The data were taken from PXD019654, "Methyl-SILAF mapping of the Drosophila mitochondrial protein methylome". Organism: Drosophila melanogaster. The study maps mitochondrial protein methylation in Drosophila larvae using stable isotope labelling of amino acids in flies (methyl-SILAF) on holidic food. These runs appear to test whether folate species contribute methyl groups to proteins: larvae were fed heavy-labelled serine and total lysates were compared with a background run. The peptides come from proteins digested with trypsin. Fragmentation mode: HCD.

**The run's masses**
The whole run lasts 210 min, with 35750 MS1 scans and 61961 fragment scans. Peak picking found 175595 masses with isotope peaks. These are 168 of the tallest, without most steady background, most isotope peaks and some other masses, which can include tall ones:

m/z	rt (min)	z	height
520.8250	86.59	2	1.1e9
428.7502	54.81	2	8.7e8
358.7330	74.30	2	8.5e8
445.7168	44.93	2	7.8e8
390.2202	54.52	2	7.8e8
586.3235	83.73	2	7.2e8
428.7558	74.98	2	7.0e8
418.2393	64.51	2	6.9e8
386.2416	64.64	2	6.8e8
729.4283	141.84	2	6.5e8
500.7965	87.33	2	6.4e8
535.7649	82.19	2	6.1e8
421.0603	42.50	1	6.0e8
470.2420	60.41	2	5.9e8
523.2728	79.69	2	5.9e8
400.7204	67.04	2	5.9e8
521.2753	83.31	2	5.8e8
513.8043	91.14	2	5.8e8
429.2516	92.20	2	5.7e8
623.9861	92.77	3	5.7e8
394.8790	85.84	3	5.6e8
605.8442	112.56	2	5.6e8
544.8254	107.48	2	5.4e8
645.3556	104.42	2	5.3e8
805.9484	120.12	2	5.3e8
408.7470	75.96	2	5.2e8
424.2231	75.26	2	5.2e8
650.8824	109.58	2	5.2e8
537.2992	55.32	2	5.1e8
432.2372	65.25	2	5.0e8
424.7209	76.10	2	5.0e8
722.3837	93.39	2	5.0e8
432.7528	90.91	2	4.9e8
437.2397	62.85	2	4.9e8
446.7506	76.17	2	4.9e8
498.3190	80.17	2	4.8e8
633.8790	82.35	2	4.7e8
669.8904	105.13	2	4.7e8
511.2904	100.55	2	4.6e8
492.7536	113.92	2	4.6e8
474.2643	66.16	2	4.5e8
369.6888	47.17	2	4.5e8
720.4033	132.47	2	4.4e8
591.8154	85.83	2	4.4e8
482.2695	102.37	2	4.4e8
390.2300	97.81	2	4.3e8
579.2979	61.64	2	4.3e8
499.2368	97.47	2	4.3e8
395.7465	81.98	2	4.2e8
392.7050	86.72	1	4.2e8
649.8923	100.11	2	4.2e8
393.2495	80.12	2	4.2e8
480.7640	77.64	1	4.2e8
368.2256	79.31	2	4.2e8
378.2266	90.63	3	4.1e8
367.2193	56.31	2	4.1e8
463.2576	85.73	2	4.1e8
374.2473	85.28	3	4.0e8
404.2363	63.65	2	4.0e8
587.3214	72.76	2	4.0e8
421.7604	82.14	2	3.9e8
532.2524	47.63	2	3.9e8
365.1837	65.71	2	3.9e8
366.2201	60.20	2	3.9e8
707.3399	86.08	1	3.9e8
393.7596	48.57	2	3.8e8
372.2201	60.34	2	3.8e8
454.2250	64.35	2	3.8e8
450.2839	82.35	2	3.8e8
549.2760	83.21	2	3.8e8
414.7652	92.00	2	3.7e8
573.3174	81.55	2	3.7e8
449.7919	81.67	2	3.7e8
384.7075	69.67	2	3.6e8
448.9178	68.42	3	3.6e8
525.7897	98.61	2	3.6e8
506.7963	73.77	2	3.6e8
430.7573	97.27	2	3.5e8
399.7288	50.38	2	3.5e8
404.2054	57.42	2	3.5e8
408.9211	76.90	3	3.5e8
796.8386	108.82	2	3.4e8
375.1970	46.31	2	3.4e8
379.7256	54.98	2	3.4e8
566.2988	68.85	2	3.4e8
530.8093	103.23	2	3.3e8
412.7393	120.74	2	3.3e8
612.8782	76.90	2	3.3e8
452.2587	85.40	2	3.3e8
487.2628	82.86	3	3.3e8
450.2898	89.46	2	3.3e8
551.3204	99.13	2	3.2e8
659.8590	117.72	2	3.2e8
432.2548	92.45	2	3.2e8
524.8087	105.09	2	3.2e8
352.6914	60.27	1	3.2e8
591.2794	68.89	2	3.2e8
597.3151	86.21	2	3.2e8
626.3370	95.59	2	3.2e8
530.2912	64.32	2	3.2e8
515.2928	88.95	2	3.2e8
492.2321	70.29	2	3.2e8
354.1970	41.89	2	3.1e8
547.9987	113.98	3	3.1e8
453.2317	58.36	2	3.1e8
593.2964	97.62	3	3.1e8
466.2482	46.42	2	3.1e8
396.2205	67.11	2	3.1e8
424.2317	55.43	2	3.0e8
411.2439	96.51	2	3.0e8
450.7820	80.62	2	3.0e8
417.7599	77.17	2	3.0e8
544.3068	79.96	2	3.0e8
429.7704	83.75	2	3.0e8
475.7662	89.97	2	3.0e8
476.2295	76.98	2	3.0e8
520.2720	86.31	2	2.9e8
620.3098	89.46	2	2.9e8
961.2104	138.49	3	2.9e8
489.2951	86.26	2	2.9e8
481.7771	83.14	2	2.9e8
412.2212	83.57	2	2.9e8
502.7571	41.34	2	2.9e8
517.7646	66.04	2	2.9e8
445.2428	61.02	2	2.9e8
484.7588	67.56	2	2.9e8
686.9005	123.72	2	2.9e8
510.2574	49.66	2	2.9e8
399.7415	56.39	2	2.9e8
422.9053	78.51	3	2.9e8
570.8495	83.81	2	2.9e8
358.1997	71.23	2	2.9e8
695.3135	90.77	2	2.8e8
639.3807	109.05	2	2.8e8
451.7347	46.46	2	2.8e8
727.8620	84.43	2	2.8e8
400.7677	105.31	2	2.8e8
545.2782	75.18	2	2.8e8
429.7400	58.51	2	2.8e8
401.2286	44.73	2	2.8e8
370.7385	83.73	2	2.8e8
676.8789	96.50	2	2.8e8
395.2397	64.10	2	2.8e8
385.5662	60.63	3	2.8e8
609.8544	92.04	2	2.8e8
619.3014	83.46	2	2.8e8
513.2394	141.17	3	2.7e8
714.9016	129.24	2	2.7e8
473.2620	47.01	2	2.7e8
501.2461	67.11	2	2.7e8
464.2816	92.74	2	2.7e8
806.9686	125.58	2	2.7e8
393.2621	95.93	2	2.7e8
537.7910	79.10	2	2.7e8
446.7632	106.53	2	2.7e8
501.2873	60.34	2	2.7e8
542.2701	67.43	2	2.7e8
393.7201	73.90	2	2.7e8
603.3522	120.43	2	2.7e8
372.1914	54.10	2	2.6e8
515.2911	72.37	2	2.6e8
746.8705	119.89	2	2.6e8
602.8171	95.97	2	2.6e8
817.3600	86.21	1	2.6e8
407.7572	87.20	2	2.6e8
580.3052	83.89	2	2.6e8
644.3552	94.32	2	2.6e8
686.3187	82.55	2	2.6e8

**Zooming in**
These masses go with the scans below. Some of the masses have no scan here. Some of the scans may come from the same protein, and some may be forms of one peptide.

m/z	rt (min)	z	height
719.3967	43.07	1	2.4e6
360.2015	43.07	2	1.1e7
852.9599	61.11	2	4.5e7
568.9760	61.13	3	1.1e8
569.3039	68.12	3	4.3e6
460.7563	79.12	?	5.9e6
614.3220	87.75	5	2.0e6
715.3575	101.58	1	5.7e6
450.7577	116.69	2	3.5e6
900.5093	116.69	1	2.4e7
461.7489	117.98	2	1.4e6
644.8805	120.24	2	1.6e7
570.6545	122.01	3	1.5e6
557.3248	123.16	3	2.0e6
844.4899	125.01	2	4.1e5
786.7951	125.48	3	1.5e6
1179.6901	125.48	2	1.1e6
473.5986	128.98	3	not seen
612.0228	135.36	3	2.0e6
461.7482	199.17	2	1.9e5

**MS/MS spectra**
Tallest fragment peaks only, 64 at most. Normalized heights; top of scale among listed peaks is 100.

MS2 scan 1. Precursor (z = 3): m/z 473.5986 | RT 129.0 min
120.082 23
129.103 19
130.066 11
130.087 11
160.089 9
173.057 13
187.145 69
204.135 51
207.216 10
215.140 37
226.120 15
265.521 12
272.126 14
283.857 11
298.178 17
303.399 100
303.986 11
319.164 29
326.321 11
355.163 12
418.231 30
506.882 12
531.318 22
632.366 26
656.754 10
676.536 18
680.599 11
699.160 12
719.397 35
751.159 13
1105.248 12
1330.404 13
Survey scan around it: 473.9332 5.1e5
Proposed sequence: DGVTLTLSTLVDGK (prob. 99%)
Source protein: Voltage-dependent anion-selective channel (porin, Q94920)
Fragment matches: 129.10 y1-H2O+; 130.09 y1-NH3+; 173.06 b2+; 204.14 y2+; 272.13 b3+; 319.16 y3+; 355.16 b4-H2O+; 418.23 y4+; 531.32 y5+; 632.37 y6+; 719.40 y7+

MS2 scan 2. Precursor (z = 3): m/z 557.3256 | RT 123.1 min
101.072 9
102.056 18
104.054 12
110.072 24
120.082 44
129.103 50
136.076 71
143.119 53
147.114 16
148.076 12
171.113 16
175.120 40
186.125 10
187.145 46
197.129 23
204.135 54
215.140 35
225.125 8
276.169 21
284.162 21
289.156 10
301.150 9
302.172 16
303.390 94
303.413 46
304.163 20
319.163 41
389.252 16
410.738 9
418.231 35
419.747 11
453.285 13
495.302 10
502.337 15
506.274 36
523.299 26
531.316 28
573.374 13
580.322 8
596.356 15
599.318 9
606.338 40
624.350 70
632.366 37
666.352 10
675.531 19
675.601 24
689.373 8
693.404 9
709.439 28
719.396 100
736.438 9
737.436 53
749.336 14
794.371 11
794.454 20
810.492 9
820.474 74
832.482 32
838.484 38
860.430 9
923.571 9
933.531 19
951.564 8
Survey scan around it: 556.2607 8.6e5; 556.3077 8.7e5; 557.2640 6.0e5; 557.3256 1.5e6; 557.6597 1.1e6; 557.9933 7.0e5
Against scan 1, the neutral mass is about 251.18 Da heavier. Recurring here: that scan's y2+, y3+, y4+, y5+, y6+ and y7+. Moved by the same mass: scan 1's b3+ to 523.30 (b5+ here).
Proposed sequence: LRD[-18.0106]GVTLTLSTLVDGK (prob. 80%)
Source protein: Voltage-dependent anion-selective channel (porin, Q94920), if the peptide is right
Fragment matches: 129.10 y1-H2O+; 147.11 y1+; 186.13 y2-H2O+; 187.15 int TL-CO; 197.13 int TL-H2O; 204.14 y2+; 215.14 int TL; 284.16 int TLS-H2O; 301.15 y3-H2O+; 302.17 int TLS; 304.16 b6-NH3++; 319.16 y3+; 410.74 b8-H2O++; 418.23 y4+; 419.75 b8++; 506.27 b5-NH3+; 523.30 b5+; 531.32 y5+; 596.36 a6+; 606.34 b6-H2O+; 624.35 b6+; 632.37 y6+; 709.44 a7+; 719.40 y7+; 737.44 b7+; 810.49 a8+; 820.47 b8-H2O+; 832.48 y8+; 838.48 b8+; 923.57 a9+; 933.53 y9+; 951.56 b9+

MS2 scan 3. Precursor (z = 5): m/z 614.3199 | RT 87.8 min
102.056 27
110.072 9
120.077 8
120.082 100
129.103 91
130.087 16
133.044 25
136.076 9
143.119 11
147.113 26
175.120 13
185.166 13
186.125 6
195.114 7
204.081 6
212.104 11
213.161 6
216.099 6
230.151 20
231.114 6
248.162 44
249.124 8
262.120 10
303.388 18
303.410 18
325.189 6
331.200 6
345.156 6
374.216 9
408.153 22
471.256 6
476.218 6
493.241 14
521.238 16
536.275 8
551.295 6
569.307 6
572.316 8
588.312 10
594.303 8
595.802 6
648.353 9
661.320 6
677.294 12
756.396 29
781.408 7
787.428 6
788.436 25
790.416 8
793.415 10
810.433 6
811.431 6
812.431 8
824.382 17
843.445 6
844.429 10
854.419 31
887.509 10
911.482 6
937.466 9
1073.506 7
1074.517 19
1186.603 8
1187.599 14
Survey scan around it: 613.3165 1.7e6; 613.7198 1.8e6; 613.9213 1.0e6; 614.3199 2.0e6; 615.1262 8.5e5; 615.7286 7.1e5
Proposed sequence: no reliable match

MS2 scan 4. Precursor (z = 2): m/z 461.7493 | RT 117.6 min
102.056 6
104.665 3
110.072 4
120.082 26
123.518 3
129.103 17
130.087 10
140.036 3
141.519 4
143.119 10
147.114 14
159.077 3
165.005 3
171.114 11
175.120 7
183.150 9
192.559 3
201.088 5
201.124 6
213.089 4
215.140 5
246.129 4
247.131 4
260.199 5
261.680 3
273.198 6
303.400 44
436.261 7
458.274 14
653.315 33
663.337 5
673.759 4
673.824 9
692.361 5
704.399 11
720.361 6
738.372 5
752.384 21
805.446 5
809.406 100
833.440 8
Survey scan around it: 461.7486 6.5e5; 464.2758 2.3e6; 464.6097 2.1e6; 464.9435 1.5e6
Proposed sequence: IGVGLELEA plus a sodium ion in place of a proton (+21.982 Da), site not determined (prob. 90%)
Source protein: Voltage-dependent anion-selective channel (porin, Q94920)
Fragment matches: 102.06 imm. E; 143.12 a2+; 171.11 b2+; 201.09 y2-H2O+; 653.32 y6+; 704.40 b7+; 752.38 y7+; 805.45 a8+; 809.41 y8+; 833.44 b8+

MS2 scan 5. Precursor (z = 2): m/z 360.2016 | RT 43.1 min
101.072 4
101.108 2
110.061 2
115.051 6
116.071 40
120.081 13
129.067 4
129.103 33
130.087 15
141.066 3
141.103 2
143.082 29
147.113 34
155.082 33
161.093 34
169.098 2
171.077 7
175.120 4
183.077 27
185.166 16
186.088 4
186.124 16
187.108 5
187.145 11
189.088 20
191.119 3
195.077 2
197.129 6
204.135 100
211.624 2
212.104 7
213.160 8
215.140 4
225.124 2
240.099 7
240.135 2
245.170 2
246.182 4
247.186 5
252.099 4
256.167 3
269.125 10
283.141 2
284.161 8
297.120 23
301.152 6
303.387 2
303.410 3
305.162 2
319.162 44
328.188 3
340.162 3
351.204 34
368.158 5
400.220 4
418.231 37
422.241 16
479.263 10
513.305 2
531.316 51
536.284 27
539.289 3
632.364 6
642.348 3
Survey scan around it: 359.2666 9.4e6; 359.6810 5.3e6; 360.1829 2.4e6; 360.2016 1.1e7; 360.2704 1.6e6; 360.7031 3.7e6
Compared with scan 1, the neutral mass is about 699.39 Da lighter. Shared peaks include that scan's y2+, y3+, y4+, y5+ and y6+.
Proposed sequence: STLVDGK (prob. 99%)
Source protein: Voltage-dependent anion-selective channel (porin, Q94920)
Fragment matches: 101.11 imm. K; 129.10 y1-H2O+; 130.09 y1-NH3+; 147.11 y1+; 161.09 a2+; 171.08 b2-H2O+; 185.17 int LV-CO; 186.12 y2-H2O+; 187.11 y2-NH3+; 187.15 int TL-CO; 189.09 b2+; 197.13 int TL-H2O; 204.14 y2+; 213.16 int LV; 215.14 int TL; 284.16 b3-H2O+; 301.15 y3-H2O+; 319.16 y3+; 328.19 int LVD; 400.22 y4-H2O+; 418.23 y4+; 513.31 y5-H2O+; 531.32 y5+; 632.36 y6+

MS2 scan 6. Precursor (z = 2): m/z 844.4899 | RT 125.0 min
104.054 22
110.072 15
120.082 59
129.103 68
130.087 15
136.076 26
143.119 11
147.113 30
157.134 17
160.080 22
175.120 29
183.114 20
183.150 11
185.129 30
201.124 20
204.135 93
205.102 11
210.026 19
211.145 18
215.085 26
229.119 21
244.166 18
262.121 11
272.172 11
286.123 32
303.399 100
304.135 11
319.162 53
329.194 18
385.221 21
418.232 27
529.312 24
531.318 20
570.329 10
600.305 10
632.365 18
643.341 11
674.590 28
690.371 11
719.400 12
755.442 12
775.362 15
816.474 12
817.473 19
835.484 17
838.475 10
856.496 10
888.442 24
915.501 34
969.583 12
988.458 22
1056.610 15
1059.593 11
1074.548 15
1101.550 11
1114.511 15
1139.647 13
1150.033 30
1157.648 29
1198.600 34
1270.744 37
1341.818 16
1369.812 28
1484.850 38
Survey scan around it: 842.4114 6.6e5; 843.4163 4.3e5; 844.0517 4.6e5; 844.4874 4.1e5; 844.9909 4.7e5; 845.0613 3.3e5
Relative to scan 1, the neutral mass is about 269.19 Da heavier. Shared peaks include scan 1's y2+, y3+, y4+, y5+, y6+ and y7+.
Proposed sequence: LRDGVTLTLSTLVDGK (prob. 99%)
Source protein: Voltage-dependent anion-selective channel (porin, Q94920)
Fragment matches: 129.10 y1-H2O+; 130.09 y1-NH3+; 147.11 y1+; 204.14 y2+; 319.16 y3+; 385.22 b3+; 418.23 y4+; 531.32 y5+; 570.33 b11-H2O++; 632.37 y6+; 719.40 y7+; 755.44 b7+; 835.48 parent-H2O++; 838.48 b8-H2O+; 856.50 b8+; 969.58 b9+; 1056.61 b10+; 1139.65 b11-H2O+; 1157.65 b11+; 1270.74 b12+; 1341.82 a13+; 1369.81 b13+; 1484.85 b14+

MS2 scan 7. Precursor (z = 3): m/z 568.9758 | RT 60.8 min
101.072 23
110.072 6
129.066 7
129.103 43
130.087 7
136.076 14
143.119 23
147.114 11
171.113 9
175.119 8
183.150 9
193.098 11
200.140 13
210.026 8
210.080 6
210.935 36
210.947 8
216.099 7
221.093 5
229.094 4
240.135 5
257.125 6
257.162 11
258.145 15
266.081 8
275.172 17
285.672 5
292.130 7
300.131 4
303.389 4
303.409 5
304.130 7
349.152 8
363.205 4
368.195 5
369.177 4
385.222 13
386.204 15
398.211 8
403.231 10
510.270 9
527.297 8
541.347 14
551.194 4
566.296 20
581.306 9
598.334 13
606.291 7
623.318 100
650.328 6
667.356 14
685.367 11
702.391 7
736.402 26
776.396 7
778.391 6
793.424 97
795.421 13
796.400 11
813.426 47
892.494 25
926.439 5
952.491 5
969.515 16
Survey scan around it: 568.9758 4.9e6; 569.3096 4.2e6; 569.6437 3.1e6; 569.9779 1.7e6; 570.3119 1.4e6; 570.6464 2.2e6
Proposed sequence: AKVNNASQVGLGYQQK (prob. 99%)
Source protein: Voltage-dependent anion-selective channel (porin, Q94920)
Fragment matches: 101.07 imm. Q; 129.10 y1-H2O+; 130.09 y1-NH3+; 136.08 imm. Y; 143.12 int GL-CO; 147.11 y1+; 171.11 int GL; 193.10 int GY-CO; 200.14 b2+; 216.10 int SQ; 221.09 int GY; 229.09 int NN; 257.13 int QQ; 257.16 y2-H2O+; 258.15 y2-NH3+; 275.17 y2+; 292.13 int YQ; 300.13 int NNA; 349.15 int GYQ; 385.22 y3-H2O+; 386.20 y3-NH3+; 398.21 b8-H2O++; 403.23 y3+; 510.27 b5-NH3+; 527.30 b5+; 566.30 y4+; 581.31 b6-NH3+; 598.33 b6+; 606.29 y5-NH3+; 623.32 y5+; 667.36 b7-H2O+; 685.37 b7+; 736.40 y6+; 776.40 y7-NH3+; 793.42 y7+; 795.42 b8-H2O+; 796.40 b8-NH3+; 813.43 b8+; 892.49 y8+; 952.49 b10-NH3+; 969.52 b10+

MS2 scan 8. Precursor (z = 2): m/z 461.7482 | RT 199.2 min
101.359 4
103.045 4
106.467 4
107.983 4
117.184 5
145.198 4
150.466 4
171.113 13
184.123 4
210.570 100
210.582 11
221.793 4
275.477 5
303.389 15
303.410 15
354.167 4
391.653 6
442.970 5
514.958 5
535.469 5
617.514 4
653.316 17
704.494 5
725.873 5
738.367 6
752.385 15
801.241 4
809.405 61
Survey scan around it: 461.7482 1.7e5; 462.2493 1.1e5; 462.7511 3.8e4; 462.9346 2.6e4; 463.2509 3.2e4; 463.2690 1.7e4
Same precursor as scan 4, but 82 min later. A modification may sit on another residue here, which would move the fragments between the two sites. The peaks in common include that scan's b2+, y6+, y7+ and y8+.
Proposed sequence: IGVGLELEA with a sodium ion in place of a proton (+21.982 Da) (unlocalised) (prob. 90%)
Source protein: Voltage-dependent anion-selective channel (porin, Q94920)
Fragment matches: 171.11 b2+; 354.17 y3+; 653.32 y6+; 752.39 y7+; 809.41 y8+

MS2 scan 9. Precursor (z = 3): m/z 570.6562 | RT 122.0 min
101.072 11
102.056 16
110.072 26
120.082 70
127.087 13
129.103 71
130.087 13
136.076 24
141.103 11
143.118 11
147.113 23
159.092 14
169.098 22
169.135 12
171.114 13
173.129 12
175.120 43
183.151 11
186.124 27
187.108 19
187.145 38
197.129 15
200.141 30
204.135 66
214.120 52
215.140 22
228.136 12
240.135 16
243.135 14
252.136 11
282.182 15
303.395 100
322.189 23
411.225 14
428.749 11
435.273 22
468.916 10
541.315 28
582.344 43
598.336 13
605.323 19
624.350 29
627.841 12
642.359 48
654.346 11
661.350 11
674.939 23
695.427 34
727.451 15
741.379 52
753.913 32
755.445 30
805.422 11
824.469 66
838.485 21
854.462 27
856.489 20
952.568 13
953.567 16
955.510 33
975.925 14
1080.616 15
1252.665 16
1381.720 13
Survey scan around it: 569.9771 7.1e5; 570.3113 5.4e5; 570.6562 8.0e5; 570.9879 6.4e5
Compared with scan 6, this peptide measures about 21.98 Da heavier. Shared peaks include scan 6's b7+, b8+, y1+ and y2+. Shifted by that mass: scan 6's y6+ to 654.35, y7+ to 741.38.
Proposed sequence: LRDGVTLTLSTLVDGK with a sodium ion in place of a proton (+21.982 Da) (unlocalised) (prob. 90%)
Source protein: Voltage-dependent anion-selective channel (porin, Q94920)
Fragment matches: 127.09 b2-NH3++; 129.10 y1-H2O+; 130.09 y1-NH3+; 147.11 y1+; 186.12 y2-H2O+; 187.11 y2-NH3+; 204.14 y2+; 428.75 b8++; 541.32 b5+; 624.35 b6-H2O+; 642.36 b6+; 654.35 y6+; 727.45 a7+; 741.38 y7+; 753.91 b14++; 755.45 b7+; 838.49 b8-H2O+; 854.46 y8+; 856.49 b8+; 955.51 y9+

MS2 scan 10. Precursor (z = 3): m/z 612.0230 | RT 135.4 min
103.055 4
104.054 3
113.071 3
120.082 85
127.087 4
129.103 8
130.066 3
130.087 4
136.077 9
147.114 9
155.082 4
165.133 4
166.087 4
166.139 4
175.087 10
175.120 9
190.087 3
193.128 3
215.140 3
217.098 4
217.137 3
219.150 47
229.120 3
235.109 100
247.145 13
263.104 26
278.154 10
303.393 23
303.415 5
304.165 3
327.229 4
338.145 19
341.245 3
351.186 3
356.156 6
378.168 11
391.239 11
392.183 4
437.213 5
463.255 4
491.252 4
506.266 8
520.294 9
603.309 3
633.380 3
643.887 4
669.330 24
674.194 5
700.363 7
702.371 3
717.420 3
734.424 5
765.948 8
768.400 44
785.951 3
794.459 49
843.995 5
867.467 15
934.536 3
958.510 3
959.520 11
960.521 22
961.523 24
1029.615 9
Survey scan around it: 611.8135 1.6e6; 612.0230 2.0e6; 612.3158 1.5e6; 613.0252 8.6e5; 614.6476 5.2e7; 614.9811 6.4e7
Proposed sequence: FVGPFTRPVVTIMTLR (prob. 99%)
Source protein: LD30122p (Vap33, Q9W4N8)
Fragment matches: 104.05 imm. M; 120.08 imm. F; 175.12 y1+; 219.15 a2+; 247.15 b2+; 304.17 b3+; 520.29 y4+; 633.38 y5+; 643.89 y11++; 717.42 y12++; 734.42 y6+; 765.95 y13++; 785.95 y14-NH3++; 794.46 y14++; 844.00 y15++; 1029.62 y9+

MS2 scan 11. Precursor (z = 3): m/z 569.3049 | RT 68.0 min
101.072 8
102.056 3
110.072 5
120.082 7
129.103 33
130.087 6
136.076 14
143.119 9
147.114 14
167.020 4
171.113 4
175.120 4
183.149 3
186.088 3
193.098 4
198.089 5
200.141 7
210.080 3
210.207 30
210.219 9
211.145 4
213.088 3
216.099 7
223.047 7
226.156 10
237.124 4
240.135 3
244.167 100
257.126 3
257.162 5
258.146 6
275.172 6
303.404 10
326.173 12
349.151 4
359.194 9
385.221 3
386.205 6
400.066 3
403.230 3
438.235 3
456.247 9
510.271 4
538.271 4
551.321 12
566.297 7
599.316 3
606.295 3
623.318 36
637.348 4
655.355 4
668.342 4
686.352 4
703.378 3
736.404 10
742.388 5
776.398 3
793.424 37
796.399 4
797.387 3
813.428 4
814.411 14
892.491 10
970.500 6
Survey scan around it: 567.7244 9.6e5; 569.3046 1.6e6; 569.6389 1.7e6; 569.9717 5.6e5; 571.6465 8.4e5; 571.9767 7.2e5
Against scan 7, the neutral mass is about 0.99 Da heavier. Shared peaks include that scan's y1+, y2+, y3+, y4+, y5+, y6+, y7+ and y8+. Moved by the same mass: that scan's b6+ to 599.32, b7+ to 686.35, b8+ to 814.41, b10+ to 970.50.
Proposed sequence: AKVN[+0.9840]NASQVGLGYQQK (prob. 50%); alternatively AKVNN[+0.9840]ASQVGLGYQQK (prob. 45%)
Source protein: Voltage-dependent anion-selective channel (porin, Q94920)
Fragment matches for the first candidate: 101.07 imm. Q; 129.10 y1-H2O+; 130.09 y1-NH3+; 136.08 imm. Y; 147.11 y1+; 200.14 b2+; 257.16 y2-H2O+; 258.15 y2-NH3+; 275.17 y2+; 349.15 int GYQ; 385.22 y3-H2O+; 386.21 y3-NH3+; 403.23 y3+; 438.24 y8-NH3++; 510.27 b5-H2O+; 566.30 y4+; 599.32 b6+; 606.30 y5-NH3+; 623.32 y5+; 668.34 b7-H2O+; 686.35 b7+; 736.40 y6+; 776.40 y7-NH3+; 793.42 y7+; 796.40 b8-H2O+; 797.39 b8-NH3+; 814.41 b8+; 892.49 y8+; 970.50 b10+

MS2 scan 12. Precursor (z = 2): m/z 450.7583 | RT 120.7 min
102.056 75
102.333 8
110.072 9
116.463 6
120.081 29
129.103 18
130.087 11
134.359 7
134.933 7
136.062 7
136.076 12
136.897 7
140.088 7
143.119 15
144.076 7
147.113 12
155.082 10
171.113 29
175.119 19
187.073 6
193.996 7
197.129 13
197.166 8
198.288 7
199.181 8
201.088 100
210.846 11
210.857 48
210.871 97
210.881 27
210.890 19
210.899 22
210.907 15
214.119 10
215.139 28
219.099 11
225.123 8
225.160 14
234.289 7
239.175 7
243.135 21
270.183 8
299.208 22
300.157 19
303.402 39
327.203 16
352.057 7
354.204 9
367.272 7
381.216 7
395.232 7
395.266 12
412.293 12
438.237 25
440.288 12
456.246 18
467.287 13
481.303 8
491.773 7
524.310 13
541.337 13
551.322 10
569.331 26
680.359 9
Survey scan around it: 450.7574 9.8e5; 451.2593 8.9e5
Proposed sequence: IGVGLELEA (prob. 98%)
Source protein: Voltage-dependent anion-selective channel (porin, Q94920)
Fragment matches: 102.06 imm. E; 143.12 a2+; 171.11 b2+; 201.09 y2-H2O+; 214.12 int GVG; 219.10 y2+; 270.18 b3+; 299.21 a4+; 300.16 int GLE; 327.20 b4+; 412.29 a5+; 440.29 b5+; 541.34 a6+; 551.32 b6-H2O+; 569.33 b6+

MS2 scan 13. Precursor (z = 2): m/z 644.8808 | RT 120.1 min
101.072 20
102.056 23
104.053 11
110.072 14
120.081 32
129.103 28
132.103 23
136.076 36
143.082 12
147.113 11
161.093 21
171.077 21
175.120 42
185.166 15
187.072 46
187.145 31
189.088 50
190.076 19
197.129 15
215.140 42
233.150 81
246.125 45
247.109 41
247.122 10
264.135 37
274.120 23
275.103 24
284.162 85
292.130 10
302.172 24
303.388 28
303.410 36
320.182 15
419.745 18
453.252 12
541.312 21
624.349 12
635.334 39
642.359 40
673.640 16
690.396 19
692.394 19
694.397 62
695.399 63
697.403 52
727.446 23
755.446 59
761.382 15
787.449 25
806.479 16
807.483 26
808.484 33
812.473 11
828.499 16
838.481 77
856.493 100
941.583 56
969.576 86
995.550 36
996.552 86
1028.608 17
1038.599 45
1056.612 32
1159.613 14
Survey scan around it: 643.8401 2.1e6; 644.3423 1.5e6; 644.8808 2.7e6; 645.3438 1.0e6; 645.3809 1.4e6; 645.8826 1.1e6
Relative to scan 6, this peptide measures about 399.22 Da lighter. Shared peaks include scan 6's b7+, b8+, b9+ and b10+. Shifted by that mass: scan 6's y5+ to 132.10 (y1+ here), y6+ to 233.15 (y2+ here), y7+ to 320.18 (y3+ here).
Proposed sequence: LRDGVTLTLSTL (prob. 99%)
Source protein: Voltage-dependent anion-selective channel (porin, Q94920)
Fragment matches: 132.10 y1+; 215.14 y2-H2O+; 233.15 y2+; 302.17 y3-H2O+; 320.18 y3+; 419.75 b8-H2O++; 541.31 b5+; 624.35 b6-H2O+; 642.36 b6+; 727.45 a7+; 755.45 b7+; 828.50 a8+; 838.48 b8-H2O+; 856.49 b8+; 941.58 a9+; 969.58 b9+; 1028.61 a10+; 1038.60 b10-H2O+; 1056.61 b10+

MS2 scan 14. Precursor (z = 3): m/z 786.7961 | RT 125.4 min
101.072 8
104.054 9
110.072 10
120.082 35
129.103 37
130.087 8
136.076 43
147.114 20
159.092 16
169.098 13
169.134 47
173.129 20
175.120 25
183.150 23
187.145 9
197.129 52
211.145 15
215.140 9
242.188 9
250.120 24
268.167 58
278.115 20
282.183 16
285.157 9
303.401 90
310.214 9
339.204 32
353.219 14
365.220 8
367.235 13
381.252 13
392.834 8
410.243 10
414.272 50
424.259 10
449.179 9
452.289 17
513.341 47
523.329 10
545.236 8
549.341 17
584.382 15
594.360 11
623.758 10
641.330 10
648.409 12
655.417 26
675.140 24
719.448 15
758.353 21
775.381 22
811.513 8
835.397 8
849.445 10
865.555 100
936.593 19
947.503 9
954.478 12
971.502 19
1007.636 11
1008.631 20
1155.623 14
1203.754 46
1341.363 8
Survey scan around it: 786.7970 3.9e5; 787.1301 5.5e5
Proposed sequence: NYNGIAAAPVIAPVAAPLAAPVVAK (prob. 98%)
Source protein: 825-Oak (825-Oak, Q8IQU7)
Fragment matches: 129.10 y1-H2O+; 130.09 y1-NH3+; 136.08 imm. Y; 147.11 y1+; 250.12 a2+; 268.17 int APV; 278.12 b2+; 282.18 int IAP; 285.16 int NGI; 310.21 int PVI; 339.20 int AAPV; 353.22 int AAPL; 367.24 int APVV; 381.25 int APVI; 449.18 b4+; 513.34 y5+; 545.24 b5-NH3+; 549.34 int PVAAPL; 584.38 y6+; 655.42 y7+; 758.35 b8-NH3+; 775.38 b8+; 865.56 y9+; 936.59 y10+; 954.48 b10-NH3+; 971.50 b10+; 1007.64 y11+; 1155.62 b12+; 1203.75 y13+

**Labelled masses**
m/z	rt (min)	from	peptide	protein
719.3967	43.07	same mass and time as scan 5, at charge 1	STLVDGK	porin
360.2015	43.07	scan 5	STLVDGK	porin
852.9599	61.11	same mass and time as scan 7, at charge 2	AKVNNASQVGLGYQQK	porin
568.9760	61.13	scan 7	AKVNNASQVGLGYQQK	porin
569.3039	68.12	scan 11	AKVN[+0.9840]NASQVGLGYQQK (site uncertain)	porin
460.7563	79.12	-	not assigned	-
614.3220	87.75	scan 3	not assigned	-
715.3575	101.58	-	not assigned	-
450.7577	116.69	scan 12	IGVGLELEA	porin
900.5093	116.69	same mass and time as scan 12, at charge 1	IGVGLELEA	porin
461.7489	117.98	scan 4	IGVGLELEA with a sodium ion in place of a proton (+21.982 Da) (unlocalised)	porin
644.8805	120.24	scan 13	LRDGVTLTLSTL	porin
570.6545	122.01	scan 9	LRDGVTLTLSTLVDGK and a sodium ion in place of a proton (+21.982 Da), position not fixed by the fragments	porin
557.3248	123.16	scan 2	LRD[-18.0106]GVTLTLSTLVDGK (uncertain)	porin, if the peptide is right
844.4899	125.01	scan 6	LRDGVTLTLSTLVDGK	porin
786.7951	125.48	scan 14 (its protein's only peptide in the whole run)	NYNGIAAAPVIAPVAAPLAAPVVAK	825-Oak (rests on one peptide)
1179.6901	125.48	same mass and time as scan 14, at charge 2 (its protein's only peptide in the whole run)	NYNGIAAAPVIAPVAAPLAAPVVAK	825-Oak (rests on one peptide)
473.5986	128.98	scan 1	DGVTLTLSTLVDGK	porin
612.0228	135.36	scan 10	FVGPFTRPVVTIMTLR	Vap33
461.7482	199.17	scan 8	IGVGLELEA plus a sodium ion in place of a proton (+21.982 Da), site not determined	porin

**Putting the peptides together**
- Scans 1, 4, 5, 6, 7, 8, 9, 11, 12 and 13: 6 peptides of Voltage-dependent anion-selective channel (porin, Q94920). These scans cover residues 234-265 and 274-282 of its 282 residues. Scan 2 may belong here too.